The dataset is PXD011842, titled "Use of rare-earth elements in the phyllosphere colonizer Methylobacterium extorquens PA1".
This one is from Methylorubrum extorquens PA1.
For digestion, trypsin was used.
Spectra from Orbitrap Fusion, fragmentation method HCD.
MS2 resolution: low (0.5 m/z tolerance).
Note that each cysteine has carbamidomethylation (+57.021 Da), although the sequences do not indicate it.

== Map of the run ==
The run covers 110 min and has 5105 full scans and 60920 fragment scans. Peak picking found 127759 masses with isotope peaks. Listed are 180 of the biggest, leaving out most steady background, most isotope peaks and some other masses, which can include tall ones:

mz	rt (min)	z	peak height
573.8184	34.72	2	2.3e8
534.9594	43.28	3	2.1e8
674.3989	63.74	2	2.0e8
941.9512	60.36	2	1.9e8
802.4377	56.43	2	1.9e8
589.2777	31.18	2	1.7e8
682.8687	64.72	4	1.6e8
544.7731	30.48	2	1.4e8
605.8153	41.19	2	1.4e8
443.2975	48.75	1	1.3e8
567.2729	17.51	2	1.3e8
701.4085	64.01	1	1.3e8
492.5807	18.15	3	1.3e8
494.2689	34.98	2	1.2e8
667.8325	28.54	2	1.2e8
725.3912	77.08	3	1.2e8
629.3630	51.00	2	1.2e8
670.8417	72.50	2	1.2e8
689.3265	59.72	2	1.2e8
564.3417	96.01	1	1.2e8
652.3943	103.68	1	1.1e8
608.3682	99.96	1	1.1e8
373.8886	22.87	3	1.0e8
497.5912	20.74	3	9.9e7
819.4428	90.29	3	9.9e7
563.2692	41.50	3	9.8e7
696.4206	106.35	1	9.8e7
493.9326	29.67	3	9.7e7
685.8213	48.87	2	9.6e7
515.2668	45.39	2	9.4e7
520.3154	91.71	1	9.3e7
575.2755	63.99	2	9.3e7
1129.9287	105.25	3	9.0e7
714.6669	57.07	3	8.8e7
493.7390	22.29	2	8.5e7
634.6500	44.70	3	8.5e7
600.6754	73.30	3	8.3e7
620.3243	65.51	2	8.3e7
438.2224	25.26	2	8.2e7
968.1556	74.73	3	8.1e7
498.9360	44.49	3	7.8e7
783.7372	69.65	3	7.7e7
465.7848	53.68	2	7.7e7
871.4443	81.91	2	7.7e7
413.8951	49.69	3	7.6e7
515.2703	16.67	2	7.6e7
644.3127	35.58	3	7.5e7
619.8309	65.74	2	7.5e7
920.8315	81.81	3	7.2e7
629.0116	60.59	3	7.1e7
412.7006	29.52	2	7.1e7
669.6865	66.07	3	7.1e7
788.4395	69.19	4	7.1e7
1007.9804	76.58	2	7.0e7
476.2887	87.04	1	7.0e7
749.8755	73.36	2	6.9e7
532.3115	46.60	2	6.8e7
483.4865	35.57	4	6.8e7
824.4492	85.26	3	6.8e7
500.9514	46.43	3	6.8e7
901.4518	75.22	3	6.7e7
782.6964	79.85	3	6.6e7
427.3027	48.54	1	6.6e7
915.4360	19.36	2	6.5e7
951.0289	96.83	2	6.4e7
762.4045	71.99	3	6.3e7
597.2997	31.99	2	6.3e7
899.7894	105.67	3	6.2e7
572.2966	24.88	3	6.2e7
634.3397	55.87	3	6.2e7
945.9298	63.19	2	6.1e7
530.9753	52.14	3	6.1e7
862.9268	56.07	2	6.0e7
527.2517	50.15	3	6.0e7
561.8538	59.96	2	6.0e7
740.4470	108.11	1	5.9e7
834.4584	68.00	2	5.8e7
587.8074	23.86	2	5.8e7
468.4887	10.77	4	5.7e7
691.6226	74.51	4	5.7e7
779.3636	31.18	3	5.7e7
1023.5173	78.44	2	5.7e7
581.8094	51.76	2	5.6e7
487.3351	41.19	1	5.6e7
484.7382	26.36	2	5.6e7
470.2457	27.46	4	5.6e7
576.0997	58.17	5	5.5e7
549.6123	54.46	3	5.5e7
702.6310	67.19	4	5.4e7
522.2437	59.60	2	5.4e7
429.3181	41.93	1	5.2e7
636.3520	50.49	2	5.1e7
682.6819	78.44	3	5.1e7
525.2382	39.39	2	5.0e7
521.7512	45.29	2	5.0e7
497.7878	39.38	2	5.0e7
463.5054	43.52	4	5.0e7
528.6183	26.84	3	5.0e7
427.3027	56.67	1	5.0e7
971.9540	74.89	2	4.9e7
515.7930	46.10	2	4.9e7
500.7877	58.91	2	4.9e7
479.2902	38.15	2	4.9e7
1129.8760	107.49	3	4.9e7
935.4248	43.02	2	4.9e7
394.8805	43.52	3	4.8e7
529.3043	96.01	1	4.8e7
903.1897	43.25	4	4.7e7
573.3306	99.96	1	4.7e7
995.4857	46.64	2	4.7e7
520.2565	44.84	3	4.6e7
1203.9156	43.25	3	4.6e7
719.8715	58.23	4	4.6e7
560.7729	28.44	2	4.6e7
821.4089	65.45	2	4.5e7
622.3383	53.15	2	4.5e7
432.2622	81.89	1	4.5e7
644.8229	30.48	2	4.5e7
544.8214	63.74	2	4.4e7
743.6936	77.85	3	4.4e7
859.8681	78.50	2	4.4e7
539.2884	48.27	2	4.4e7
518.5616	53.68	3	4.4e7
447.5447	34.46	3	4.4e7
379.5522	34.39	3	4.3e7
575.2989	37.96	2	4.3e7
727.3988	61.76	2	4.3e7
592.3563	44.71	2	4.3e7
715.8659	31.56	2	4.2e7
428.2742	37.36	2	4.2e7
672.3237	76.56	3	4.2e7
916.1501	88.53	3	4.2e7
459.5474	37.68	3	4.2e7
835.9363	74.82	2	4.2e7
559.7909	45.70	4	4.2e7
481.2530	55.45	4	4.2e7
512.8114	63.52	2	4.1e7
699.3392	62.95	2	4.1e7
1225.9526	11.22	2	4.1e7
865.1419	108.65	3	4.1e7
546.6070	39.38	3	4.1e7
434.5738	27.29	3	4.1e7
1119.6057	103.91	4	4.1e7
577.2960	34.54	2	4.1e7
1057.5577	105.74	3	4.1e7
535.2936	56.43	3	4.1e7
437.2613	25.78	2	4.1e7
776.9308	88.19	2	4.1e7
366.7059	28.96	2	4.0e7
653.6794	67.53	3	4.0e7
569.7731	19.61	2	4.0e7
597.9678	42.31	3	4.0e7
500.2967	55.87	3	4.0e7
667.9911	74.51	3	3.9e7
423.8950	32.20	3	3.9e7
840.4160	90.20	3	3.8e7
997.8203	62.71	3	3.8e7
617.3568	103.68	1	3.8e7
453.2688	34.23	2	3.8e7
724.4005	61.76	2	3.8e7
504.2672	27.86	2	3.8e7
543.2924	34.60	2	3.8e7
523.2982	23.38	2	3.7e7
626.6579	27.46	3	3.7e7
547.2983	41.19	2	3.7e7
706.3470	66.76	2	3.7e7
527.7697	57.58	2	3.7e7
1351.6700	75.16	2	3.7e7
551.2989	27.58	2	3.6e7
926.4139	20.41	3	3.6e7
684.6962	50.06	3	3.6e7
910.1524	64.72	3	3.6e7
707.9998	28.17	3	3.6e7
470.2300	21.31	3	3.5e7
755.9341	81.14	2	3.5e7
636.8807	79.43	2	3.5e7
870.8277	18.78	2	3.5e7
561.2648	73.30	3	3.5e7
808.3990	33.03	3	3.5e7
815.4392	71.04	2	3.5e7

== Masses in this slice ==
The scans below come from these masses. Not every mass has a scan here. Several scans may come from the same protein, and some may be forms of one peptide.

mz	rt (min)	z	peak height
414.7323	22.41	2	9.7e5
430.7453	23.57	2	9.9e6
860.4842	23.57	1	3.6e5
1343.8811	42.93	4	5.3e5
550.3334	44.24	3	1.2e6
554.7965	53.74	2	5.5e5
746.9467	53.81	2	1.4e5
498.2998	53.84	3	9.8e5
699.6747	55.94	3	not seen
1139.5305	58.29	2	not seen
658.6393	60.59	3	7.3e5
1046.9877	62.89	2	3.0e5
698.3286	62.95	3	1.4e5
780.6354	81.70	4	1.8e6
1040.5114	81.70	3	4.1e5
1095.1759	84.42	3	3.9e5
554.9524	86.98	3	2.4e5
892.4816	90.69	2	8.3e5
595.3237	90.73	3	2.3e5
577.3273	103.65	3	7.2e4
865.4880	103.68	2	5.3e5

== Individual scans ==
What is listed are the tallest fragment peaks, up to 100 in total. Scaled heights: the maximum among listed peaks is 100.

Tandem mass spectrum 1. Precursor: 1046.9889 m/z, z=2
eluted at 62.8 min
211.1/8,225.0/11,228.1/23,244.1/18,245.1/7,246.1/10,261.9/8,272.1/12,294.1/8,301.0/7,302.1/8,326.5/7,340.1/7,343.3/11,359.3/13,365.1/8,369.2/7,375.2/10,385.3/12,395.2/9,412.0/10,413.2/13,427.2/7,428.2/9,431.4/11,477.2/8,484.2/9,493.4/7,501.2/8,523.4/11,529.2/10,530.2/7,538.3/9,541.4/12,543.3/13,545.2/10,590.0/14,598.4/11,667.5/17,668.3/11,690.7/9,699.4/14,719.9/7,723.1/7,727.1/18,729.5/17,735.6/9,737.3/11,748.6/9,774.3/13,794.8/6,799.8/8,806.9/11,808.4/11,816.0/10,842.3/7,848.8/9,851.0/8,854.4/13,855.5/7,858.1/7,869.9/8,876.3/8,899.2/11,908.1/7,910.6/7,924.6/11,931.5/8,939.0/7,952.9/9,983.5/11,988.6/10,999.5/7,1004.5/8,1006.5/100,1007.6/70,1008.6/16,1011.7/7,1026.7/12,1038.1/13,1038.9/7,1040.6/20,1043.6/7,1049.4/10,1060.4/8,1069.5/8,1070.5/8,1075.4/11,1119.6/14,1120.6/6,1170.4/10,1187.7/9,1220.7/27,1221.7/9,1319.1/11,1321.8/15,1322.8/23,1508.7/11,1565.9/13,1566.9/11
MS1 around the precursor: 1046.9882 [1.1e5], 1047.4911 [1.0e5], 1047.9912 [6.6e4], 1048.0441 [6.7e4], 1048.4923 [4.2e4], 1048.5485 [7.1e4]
Proposed peptide: VQDGEGGETTLPLEEYEAR (0.99)
Protein: Uncharacterized protein (KEC54_21735, A0A2N9ALQ9, Methylorubrum extorquens)
Peaks accounted for: {"1006.5": "y8", "1007.6": "y8 isotope", "1220.7": "y10", "667.5": "y5", "1321.8": "y11", "1119.6": "y9", "1038.1": "prec-H2O++", "343.3": "b3", "375.2": "y3", "988.6": "y8-H2O or y18-H2O++", "246.1": "y2", "529.2": "b5", "1221.7": "y10 isotope", "538.3": "y4", "1070.5": "b11-NH3", "1069.5": "b11-H2O", "211.1": "b2-NH3", "876.3": "y16++", "1120.6": "y9 isotope"}

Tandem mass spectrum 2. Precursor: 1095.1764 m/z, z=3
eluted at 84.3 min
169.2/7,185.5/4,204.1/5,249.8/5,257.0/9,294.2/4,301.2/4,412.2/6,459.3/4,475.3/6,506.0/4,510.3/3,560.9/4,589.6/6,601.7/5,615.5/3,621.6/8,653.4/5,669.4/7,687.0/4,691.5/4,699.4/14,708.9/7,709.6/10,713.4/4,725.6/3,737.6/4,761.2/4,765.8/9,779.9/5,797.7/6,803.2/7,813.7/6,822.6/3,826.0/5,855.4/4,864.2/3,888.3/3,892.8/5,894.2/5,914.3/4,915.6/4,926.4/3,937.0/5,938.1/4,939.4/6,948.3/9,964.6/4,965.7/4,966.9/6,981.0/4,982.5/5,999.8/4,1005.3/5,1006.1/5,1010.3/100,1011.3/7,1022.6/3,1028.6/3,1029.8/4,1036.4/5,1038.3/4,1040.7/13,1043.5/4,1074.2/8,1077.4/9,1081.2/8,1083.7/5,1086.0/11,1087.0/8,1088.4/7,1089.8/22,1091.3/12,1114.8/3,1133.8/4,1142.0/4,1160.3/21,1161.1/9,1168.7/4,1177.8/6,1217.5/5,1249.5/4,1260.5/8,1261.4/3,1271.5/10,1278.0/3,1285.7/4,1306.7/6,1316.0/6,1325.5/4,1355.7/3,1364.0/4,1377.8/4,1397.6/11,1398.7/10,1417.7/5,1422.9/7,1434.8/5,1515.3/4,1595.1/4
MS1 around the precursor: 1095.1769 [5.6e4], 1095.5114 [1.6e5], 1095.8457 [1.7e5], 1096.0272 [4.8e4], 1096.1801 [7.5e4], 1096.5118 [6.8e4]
Proposed peptide: AGQPPWQSLPWQGEAGPVPDDGDKHGPEISM (0.60)
Protein: Uncharacterized protein (KEC54_21735, A0A2N9ALQ9, Methylorubrum extorquens), if the peptide is right
Peaks accounted for: {"1160.3": "y22++", "699.4": "y13++", "1397.6": "y13", "1398.7": "y13 isotope", "948.3": "b9-NH3", "257.0": "b3", "826.0": "y16++"}

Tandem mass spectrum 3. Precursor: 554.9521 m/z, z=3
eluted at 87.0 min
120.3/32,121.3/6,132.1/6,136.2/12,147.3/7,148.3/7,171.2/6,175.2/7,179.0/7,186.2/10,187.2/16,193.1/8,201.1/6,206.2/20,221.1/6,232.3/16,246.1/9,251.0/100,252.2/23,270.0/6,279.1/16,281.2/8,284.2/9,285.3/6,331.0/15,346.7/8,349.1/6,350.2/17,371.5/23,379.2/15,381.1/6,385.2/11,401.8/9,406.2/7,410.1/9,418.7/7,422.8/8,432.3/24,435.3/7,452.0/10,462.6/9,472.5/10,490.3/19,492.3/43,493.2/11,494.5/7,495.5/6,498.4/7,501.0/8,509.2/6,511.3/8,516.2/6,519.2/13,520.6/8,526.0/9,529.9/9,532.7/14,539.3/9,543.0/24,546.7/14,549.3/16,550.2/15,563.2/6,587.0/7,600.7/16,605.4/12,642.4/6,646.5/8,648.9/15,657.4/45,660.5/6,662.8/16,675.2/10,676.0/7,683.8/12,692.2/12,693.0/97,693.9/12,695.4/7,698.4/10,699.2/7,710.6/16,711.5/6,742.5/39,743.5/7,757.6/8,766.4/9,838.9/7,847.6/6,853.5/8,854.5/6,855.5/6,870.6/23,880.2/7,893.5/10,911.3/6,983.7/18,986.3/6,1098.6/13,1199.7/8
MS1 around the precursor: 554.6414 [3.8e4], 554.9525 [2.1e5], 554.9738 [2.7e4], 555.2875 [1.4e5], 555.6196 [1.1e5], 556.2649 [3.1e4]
Proposed peptide: MFANTDLQHLLFGR (0.99)
Protein: Cytochrome o ubiquinol oxidase subunit I (cyoB, A0A1S1PAY9, Methylorubrum extorquens)
Peaks accounted for: {"251.0": "a2", "693.0": "y12++", "657.4": "y11++", "492.3": "y4 or y8++", "742.5": "y6", "120.3": "immonium F", "870.6": "y7", "983.7": "y8", "350.2": "b3", "232.3": "y2", "549.3": "prec-H2O+++", "600.7": "y10++", "279.1": "b2", "379.2": "y3", "1098.6": "y9", "605.4": "y5", "529.9": "b9++", "462.6": "y12+++", "766.4": "y13++", "1199.7": "y10", "853.5": "y7-NH3", "175.2": "y1", "743.5": "y6 isotope"}

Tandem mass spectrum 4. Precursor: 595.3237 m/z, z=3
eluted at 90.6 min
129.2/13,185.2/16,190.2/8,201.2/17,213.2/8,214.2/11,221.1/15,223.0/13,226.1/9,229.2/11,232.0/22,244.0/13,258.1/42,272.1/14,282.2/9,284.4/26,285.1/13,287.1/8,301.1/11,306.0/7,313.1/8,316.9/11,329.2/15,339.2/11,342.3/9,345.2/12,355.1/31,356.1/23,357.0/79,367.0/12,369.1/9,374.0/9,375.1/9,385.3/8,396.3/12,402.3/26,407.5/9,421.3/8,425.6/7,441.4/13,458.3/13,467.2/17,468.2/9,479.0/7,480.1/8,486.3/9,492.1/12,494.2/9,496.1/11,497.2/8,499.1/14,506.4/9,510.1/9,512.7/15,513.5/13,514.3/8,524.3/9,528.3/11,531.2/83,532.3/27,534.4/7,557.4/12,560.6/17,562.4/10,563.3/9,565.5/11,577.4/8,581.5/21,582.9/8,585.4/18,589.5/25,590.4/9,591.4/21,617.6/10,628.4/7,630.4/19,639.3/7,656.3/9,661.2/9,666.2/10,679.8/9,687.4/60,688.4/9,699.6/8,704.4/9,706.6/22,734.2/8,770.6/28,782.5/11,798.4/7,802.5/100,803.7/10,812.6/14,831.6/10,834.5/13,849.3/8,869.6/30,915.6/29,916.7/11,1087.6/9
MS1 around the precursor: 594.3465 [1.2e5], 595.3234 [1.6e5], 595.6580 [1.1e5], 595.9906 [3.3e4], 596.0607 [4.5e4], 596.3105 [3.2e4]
Proposed peptide: SGLVEAVNVLDGVEGIGR (0.99)
Protein: PhoH-like protein (ybeZ, A0A2N9AP38, Methylorubrum extorquens)
Peaks accounted for: {"802.5": "y8", "531.2": "y5", "687.4": "y7", "258.1": "b3", "869.6": "b9", "915.6": "y9", "770.6": "b8", "532.3": "y5 isotope", "402.3": "y4", "630.4": "y6", "458.3": "y9++ or a5", "492.1": "b10++", "557.4": "b6", "916.7": "y9 isotope", "214.2": "y2-H2O", "803.7": "y8 isotope", "688.4": "y7 isotope", "486.3": "b5", "385.3": "y4-NH3", "849.3": "y17++", "628.4": "a7"}

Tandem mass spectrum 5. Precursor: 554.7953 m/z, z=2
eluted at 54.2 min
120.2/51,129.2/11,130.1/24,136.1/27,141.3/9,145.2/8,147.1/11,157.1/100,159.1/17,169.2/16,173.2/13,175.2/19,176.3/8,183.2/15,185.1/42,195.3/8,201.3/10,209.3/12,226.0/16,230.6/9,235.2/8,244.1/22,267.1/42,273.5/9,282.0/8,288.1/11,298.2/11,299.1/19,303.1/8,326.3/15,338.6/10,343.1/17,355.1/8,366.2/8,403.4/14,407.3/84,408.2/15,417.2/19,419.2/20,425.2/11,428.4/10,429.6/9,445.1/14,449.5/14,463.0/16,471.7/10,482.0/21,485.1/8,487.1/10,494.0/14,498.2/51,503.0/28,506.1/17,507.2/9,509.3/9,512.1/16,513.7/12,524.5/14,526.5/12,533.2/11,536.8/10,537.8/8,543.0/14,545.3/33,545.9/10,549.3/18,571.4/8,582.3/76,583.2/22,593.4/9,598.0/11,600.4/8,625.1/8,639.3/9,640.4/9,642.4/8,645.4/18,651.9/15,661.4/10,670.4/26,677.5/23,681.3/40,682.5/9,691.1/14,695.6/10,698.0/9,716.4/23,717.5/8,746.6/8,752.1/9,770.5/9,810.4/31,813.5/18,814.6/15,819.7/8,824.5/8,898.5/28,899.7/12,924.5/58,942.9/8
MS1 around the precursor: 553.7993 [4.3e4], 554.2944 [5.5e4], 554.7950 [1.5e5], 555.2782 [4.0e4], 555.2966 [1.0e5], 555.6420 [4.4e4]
Proposed peptide: AINEVYMLR (0.99)
Protein: NAD kinase (nadK, A0AAX3WJA4, Methylorubrum extorquens)
Peaks accounted for: {"157.1": "a2", "582.3": "y4", "924.5": "y7", "185.1": "b2", "681.3": "y5", "545.3": "prec-H2O++", "810.4": "y6", "136.1": "immonium Y", "583.2": "y4 isotope", "419.2": "y3", "175.2": "y1", "299.1": "b3", "288.1": "y2", "282.0": "b3-NH3"}

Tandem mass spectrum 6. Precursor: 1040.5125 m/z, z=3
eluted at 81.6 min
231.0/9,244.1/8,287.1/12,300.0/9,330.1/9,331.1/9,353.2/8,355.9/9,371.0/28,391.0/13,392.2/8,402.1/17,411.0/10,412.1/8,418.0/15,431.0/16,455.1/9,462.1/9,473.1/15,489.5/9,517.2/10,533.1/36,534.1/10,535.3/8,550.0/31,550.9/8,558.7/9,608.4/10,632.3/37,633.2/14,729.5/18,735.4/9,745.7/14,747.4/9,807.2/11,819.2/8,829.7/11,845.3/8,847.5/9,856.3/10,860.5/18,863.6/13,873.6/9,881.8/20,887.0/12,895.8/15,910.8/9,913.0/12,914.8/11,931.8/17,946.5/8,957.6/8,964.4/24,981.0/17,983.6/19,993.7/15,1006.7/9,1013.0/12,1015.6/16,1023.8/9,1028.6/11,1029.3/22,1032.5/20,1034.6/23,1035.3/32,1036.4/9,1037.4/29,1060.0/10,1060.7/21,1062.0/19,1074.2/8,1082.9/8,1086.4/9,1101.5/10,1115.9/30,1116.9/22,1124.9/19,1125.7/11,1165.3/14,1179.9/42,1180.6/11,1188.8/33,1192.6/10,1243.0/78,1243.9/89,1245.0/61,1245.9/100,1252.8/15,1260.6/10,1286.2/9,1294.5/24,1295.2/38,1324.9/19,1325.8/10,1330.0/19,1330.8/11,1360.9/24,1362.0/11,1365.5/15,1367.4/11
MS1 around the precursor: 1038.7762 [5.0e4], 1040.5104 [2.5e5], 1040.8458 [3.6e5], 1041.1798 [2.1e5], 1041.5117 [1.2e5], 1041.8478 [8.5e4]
Proposed peptide: DDCAAVLQQTLDEEKATDQKLTALAESR (0.99)
Protein: Ferritin-like domain-containing protein (BK022_08380, A0A1S1P6T4, Methylorubrum extorquens)
Peaks accounted for: {"632.3": "b6", "533.1": "b5", "1294.5": "y23++", "983.6": "b9-H2O", "1330.0": "y24++ or b24++", "860.5": "y8", "729.5": "y7-H2O", "895.8": "y16++", "1365.5": "y25++ or b25++", "633.2": "b6 isotope", "391.0": "b3 or y3", "1060.0": "y19++", "534.1": "b5 isotope", "910.8": "y25+++ or b25+++", "462.1": "b4 or y4", "747.4": "y7", "873.6": "b8", "231.0": "b2"}

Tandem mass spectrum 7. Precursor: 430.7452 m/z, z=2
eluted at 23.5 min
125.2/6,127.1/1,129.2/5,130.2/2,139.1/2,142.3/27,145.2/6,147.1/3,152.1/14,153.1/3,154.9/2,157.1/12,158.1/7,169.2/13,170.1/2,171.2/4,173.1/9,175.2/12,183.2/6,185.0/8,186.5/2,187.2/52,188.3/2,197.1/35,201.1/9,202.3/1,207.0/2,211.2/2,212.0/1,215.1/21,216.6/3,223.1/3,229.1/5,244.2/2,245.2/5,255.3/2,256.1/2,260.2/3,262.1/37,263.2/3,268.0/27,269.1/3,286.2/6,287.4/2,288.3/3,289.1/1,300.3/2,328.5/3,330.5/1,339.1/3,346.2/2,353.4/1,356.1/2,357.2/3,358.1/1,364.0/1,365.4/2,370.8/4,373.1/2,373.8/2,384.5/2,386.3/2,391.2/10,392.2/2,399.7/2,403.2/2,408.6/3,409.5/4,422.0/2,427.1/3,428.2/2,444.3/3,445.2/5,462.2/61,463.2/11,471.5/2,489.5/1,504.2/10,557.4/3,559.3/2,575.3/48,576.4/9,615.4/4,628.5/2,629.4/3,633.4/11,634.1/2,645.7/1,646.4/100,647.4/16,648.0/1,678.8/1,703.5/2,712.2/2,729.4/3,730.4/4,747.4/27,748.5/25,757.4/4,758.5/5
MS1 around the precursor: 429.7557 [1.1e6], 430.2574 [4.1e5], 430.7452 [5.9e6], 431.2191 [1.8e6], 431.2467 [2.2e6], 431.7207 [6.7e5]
Proposed peptide: LTALAESR (0.99)
Protein: Ferritin-like domain-containing protein (BK022_08380, A0A1S1P6T4, Methylorubrum extorquens)
Peaks accounted for: {"646.4": "y6", "462.2": "y4", "187.2": "a2", "575.3": "y5", "262.1": "y2", "197.1": "b2-H2O", "747.4": "y7", "268.0": "b3-H2O", "215.1": "b2", "647.4": "y6 isotope", "175.2": "y1", "157.1": "y1-H2O", "463.2": "y4 isotope", "391.2": "y3", "576.4": "y5 isotope", "286.2": "b3", "445.2": "y4-NH3", "245.2": "y2-NH3", "730.4": "y7-NH3", "729.4": "y7-H2O", "444.3": "y4-H2O", "557.4": "y5-H2O", "629.4": "y6-NH3", "244.2": "y2-H2O", "392.2": "y3 isotope"}

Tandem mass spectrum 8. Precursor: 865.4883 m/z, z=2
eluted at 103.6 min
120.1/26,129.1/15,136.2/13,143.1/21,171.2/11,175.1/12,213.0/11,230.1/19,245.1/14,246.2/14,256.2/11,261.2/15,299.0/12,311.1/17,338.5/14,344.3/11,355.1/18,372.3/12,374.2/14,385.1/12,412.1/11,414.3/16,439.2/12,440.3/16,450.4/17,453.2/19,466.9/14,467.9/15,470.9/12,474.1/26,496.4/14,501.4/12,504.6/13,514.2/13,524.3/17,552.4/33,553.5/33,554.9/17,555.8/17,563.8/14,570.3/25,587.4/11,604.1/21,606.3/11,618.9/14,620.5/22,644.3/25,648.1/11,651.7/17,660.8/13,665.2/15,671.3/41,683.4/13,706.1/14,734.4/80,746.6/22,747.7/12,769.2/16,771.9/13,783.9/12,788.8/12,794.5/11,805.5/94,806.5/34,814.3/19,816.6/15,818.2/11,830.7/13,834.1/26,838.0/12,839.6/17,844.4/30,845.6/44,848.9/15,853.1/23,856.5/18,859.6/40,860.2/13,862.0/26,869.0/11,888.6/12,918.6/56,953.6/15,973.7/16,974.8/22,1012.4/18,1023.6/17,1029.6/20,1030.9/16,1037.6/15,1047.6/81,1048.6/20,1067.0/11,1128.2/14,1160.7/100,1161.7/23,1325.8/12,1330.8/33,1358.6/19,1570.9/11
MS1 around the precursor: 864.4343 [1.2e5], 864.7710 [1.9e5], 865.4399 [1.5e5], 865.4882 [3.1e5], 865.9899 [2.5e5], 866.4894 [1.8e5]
Proposed peptide: GLQTGIIEIAPLAFMR (0.99)
Protein: PhoH-like protein (ybeZ, A0A2N9AP38, Methylorubrum extorquens)
Peaks accounted for: {"1160.7": "y10", "805.5": "y7", "1047.6": "y9", "734.4": "y6", "918.6": "y8", "806.5": "y7 isotope", "552.4": "b6-H2O", "1330.8": "y12", "120.1": "immonium F", "570.3": "b6", "1161.7": "y10 isotope", "143.1": "a2", "1048.6": "y9 isotope", "1029.6": "y9-H2O", "453.2": "y3", "856.5": "prec-H2O++", "524.3": "y4", "440.3": "b5-NH3", "683.4": "b7", "175.1": "y1", "372.3": "a4", "439.2": "b5-H2O", "171.2": "b2", "794.5": "b8-H2O"}

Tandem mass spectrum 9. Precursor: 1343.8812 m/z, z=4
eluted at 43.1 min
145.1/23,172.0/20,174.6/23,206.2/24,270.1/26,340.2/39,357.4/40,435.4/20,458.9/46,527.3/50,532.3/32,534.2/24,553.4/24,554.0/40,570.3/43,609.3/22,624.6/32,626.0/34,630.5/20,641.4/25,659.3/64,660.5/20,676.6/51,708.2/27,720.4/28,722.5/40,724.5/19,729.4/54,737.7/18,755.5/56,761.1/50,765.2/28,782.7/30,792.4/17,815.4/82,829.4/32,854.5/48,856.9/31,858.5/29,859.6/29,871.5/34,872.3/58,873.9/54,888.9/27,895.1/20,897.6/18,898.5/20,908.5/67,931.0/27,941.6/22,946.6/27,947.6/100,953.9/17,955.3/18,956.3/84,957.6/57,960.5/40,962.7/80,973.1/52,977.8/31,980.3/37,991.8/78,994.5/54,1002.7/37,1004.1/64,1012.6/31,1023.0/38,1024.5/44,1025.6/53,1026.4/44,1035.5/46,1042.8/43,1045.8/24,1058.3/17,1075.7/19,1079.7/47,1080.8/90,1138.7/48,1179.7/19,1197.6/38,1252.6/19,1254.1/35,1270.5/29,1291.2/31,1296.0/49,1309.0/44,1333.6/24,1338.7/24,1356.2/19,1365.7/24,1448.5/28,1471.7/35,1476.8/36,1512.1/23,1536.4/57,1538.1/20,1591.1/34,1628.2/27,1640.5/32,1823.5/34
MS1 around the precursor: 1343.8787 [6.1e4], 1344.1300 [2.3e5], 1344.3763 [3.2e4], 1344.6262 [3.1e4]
Proposed peptide: unknown

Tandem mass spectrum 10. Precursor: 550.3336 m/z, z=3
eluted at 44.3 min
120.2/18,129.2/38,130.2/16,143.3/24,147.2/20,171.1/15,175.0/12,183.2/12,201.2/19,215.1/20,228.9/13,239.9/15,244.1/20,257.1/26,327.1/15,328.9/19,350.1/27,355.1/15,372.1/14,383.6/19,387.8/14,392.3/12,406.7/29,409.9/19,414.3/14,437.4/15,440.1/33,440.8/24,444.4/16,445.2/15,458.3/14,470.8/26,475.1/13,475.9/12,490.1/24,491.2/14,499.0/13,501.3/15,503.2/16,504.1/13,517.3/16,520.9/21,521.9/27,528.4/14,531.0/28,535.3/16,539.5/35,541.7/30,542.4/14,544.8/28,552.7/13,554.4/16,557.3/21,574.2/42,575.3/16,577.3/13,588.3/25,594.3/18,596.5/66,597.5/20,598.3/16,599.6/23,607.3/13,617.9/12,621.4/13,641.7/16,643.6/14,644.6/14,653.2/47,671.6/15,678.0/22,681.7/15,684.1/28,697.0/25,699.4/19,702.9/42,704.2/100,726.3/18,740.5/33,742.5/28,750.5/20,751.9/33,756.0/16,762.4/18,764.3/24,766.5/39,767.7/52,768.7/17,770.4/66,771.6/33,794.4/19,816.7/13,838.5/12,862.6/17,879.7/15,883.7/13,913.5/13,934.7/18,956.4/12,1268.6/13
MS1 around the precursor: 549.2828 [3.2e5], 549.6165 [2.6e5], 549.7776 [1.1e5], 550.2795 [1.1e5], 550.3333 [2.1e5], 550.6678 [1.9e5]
Proposed peptide: RLGITGTALGNHLVVK (0.99)
Protein: PhoH-like protein (ybeZ, A0A2N9AP38, Methylorubrum extorquens)
Peaks accounted for: {"770.4": "b8", "596.5": "b12++", "653.2": "b13++", "702.9": "b14++", "766.5": "y7", "129.2": "a1 or y1-H2O", "751.9": "b15++", "440.1": "y8++ or b4", "771.6": "b8 isotope", "470.8": "b10++", "147.2": "y1", "699.4": "b7", "598.3": "b6", "327.1": "b3 or y3-H2O", "879.7": "y8", "458.3": "y4", "883.7": "b9"}

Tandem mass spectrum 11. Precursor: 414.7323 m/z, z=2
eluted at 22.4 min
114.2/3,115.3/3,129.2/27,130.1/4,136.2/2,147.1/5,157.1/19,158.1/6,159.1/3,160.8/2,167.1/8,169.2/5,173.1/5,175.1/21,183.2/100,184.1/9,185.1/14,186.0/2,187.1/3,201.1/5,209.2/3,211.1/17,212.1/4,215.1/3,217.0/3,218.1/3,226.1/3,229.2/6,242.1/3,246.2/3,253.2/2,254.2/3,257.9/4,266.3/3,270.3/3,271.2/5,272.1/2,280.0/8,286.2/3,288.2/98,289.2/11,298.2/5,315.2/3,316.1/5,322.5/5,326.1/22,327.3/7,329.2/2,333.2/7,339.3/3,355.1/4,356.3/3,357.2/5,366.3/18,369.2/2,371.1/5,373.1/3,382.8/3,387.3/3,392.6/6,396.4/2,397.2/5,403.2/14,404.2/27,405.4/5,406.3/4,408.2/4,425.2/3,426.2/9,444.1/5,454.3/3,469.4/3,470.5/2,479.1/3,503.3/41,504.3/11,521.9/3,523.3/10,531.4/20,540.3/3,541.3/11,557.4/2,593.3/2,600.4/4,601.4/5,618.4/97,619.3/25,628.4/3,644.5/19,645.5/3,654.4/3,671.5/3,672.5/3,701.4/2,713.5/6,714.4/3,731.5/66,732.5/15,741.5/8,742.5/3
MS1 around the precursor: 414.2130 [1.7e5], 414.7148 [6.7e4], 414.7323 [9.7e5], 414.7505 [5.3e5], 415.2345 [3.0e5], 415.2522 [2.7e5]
Proposed peptide: PIDVASAR (0.99)
Protein: PhoH-like protein (ybeZ, A0A2N9AP38, Methylorubrum extorquens)
Peaks accounted for: {"183.2": "a2", "618.4": "y6", "731.5": "y7", "503.3": "y5", "404.2": "y4", "619.3": "y6 isotope", "326.1": "b3", "175.1": "y1", "157.1": "y1-H2O", "366.3": "y7++", "211.1": "b2", "732.5": "y7 isotope", "504.3": "y5 isotope", "333.2": "y3", "298.2": "a3", "600.4": "y6-H2O", "246.2": "y2", "654.4": "b7", "425.2": "b4"}

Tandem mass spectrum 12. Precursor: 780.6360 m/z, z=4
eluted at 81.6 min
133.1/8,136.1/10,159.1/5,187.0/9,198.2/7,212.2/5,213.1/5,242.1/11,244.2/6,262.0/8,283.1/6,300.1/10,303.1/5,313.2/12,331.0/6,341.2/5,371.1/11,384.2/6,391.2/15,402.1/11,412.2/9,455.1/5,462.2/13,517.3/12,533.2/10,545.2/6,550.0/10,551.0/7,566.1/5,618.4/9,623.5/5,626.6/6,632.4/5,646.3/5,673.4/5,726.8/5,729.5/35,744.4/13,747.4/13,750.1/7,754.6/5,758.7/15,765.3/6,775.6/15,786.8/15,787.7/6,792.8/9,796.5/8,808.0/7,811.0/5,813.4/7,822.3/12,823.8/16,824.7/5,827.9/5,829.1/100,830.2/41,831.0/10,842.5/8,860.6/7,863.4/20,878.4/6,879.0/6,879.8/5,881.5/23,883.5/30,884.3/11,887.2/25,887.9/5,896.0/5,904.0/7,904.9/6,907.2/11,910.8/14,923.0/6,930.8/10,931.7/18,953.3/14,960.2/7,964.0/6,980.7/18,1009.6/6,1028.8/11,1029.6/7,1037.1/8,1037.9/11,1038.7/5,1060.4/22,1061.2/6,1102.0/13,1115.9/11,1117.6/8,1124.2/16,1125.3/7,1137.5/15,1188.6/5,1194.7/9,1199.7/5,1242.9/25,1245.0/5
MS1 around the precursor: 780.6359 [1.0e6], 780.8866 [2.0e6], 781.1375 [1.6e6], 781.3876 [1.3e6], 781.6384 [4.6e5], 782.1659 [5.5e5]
Same neutral mass as scan 6, in a different charge state and at about the same time. Recurring here: that scan's b5, y7, y8 and y19++.
Proposed peptide: DDCAAVLQQTLDEEKATDQKLTALAESR (0.99)
Protein: Ferritin-like domain-containing protein (BK022_08380, A0A1S1P6T4, Methylorubrum extorquens)
Peaks accounted for: {"729.5": "y7-H2O", "1060.4": "y19++", "863.4": "y23+++", "1124.2": "y20++", "391.2": "y3", "953.3": "y17++", "747.4": "y7", "462.2": "y4", "533.2": "b5", "842.5": "y8-H2O", "262.0": "y2", "860.6": "y8", "244.2": "y2-H2O", "1009.6": "y18++", "646.3": "y6"}

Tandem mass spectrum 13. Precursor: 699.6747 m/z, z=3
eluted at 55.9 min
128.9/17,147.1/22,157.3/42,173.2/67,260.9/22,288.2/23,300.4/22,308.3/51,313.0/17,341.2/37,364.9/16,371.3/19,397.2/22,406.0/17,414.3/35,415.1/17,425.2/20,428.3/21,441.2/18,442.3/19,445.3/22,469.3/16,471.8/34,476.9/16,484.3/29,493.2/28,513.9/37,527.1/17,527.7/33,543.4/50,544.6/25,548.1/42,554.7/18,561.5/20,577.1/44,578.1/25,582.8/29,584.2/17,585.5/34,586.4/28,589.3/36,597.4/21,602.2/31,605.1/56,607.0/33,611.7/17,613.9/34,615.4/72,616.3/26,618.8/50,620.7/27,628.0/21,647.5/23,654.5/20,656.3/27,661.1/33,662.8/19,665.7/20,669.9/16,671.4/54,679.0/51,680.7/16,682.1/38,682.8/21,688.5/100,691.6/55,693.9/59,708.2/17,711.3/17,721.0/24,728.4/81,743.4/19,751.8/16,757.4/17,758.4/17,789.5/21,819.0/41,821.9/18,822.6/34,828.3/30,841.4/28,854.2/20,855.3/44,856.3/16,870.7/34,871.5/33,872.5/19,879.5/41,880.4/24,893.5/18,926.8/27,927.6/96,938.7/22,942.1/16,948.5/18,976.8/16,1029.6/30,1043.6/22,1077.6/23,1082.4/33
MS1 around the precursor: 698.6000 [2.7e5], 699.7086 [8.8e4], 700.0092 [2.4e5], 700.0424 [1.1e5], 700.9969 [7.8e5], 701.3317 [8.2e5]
Proposed peptide: no confident match

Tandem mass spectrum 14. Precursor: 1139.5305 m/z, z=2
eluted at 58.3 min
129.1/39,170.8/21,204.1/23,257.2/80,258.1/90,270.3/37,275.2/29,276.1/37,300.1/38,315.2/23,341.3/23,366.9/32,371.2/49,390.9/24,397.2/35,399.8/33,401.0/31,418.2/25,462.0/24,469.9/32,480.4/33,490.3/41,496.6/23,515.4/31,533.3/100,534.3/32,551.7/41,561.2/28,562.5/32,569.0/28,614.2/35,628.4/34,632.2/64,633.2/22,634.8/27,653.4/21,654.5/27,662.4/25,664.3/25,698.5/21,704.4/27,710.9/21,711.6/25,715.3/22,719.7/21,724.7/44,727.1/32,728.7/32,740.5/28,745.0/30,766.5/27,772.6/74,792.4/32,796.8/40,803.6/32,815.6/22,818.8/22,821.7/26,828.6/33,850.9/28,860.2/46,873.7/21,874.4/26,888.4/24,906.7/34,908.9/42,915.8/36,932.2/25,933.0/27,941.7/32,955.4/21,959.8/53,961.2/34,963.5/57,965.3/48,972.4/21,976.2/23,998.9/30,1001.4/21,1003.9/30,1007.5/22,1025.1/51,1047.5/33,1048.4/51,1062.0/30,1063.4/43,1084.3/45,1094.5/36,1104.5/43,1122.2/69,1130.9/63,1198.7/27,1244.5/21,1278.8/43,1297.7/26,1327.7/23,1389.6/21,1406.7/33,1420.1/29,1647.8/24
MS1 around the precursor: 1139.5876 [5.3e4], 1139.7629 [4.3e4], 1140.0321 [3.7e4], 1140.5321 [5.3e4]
Proposed peptide: DDCAAVLQQTLDEEKATDQK (0.99)
Protein: Ferritin-like domain-containing protein (BK022_08380, A0A1S1P6T4, Methylorubrum extorquens)
Peaks accounted for: {"533.3": "b5", "257.2": "y2-H2O", "632.2": "b6", "1130.9": "prec-H2O++", "1063.4": "y9", "908.9": "y16++", "129.1": "y1-H2O", "614.2": "b6-H2O", "562.5": "y5", "534.3": "b5 isotope", "275.2": "y2", "390.9": "b3", "462.0": "b4", "633.2": "b6 isotope", "1001.4": "b9"}

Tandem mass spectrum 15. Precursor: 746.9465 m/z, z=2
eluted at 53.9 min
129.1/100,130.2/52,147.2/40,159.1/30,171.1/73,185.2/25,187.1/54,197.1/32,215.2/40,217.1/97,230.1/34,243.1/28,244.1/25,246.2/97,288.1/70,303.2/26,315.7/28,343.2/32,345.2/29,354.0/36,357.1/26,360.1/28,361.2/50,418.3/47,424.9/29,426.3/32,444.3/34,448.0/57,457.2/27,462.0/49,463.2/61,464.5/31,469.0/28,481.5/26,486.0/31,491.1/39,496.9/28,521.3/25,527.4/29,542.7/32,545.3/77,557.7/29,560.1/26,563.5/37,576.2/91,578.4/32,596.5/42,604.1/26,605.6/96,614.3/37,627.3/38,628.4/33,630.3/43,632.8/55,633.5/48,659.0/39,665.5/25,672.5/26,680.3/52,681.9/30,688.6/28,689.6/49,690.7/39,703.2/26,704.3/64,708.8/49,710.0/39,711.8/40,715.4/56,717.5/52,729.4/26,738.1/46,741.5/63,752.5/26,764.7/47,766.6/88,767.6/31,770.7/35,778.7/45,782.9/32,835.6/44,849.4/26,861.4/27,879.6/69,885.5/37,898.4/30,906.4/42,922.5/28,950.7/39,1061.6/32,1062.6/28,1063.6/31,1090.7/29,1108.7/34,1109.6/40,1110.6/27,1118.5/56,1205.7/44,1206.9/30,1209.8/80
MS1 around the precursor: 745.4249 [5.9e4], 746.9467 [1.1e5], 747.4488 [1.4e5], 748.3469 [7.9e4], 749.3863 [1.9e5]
Against scan 10, this peptide measures about 156.10 Da lighter. The peaks in common include scan 10's y1, y7 and y8. Moved by the same mass: scan 10's b8 to 614.3 (b7 here).
Proposed peptide: LGITGTALGNHLVVK (0.99)
Protein: PhoH-like protein (ybeZ, A0A2N9AP38, Methylorubrum extorquens)
Peaks accounted for: {"129.1": "y1-H2O", "246.2": "y2", "605.6": "y12++", "766.6": "y7", "1209.8": "y12", "171.1": "b2", "879.6": "y8", "738.1": "prec-H2O++", "147.2": "y1", "950.7": "y9", "614.3": "b7", "1108.7": "y11", "767.6": "y7 isotope", "898.4": "b10", "345.2": "y3", "1090.7": "y11-H2O"}

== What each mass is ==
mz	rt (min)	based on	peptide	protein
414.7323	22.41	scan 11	PIDVASAR	ybeZ
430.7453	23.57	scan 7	LTALAESR	Ferritin-like domain-containing protein (A0A1S1P6T4)
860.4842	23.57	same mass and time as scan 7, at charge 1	LTALAESR	Ferritin-like domain-containing protein (A0A1S1P6T4)
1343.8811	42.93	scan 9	unknown	-
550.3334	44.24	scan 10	RLGITGTALGNHLVVK	ybeZ
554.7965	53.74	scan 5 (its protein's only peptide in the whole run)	AINEVYMLR	nadK (rests on one peptide)
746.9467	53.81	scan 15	LGITGTALGNHLVVK	ybeZ
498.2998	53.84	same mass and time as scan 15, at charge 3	LGITGTALGNHLVVK	ybeZ
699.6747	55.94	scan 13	unknown	-
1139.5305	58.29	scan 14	DDCAAVLQQTLDEEKATDQK	Ferritin-like domain-containing protein (A0A1S1P6T4)
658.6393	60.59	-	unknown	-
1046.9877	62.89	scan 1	VQDGEGGETTLPLEEYEAR	Uncharacterized protein (A0A2N9ALQ9)
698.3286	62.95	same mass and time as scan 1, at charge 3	VQDGEGGETTLPLEEYEAR	Uncharacterized protein (A0A2N9ALQ9)
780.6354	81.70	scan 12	DDCAAVLQQTLDEEKATDQKLTALAESR	Ferritin-like domain-containing protein (A0A1S1P6T4)
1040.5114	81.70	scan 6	DDCAAVLQQTLDEEKATDQKLTALAESR	Ferritin-like domain-containing protein (A0A1S1P6T4)
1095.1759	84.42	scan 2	AGQPPWQSLPWQGEAGPVPDDGDKHGPEISM (uncertain)	Uncharacterized protein (A0A2N9ALQ9), if the peptide is right
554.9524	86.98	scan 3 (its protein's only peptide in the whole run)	MFANTDLQHLLFGR	cyoB (rests on one peptide)
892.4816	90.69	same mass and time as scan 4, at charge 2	SGLVEAVNVLDGVEGIGR	ybeZ
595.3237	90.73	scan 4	SGLVEAVNVLDGVEGIGR	ybeZ
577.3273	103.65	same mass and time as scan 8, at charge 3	GLQTGIIEIAPLAFMR	ybeZ
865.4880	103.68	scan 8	GLQTGIIEIAPLAFMR	ybeZ

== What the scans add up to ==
- Scans 4, 8, 10, 11 and 15: 5 peptides of PhoH-like protein (ybeZ, A0A2N9AP38, Methylorubrum extorquens). These scans cover residues 2-9, 58-73, 241-256 and 308-325 of its 368 residues.
- Scans 6, 7, 12 and 14: 3 peptides of Ferritin-like domain-containing protein (BK022_08380, A0A1S1P6T4, Methylorubrum extorquens). These scans cover residues 134-161 of its 167 residues.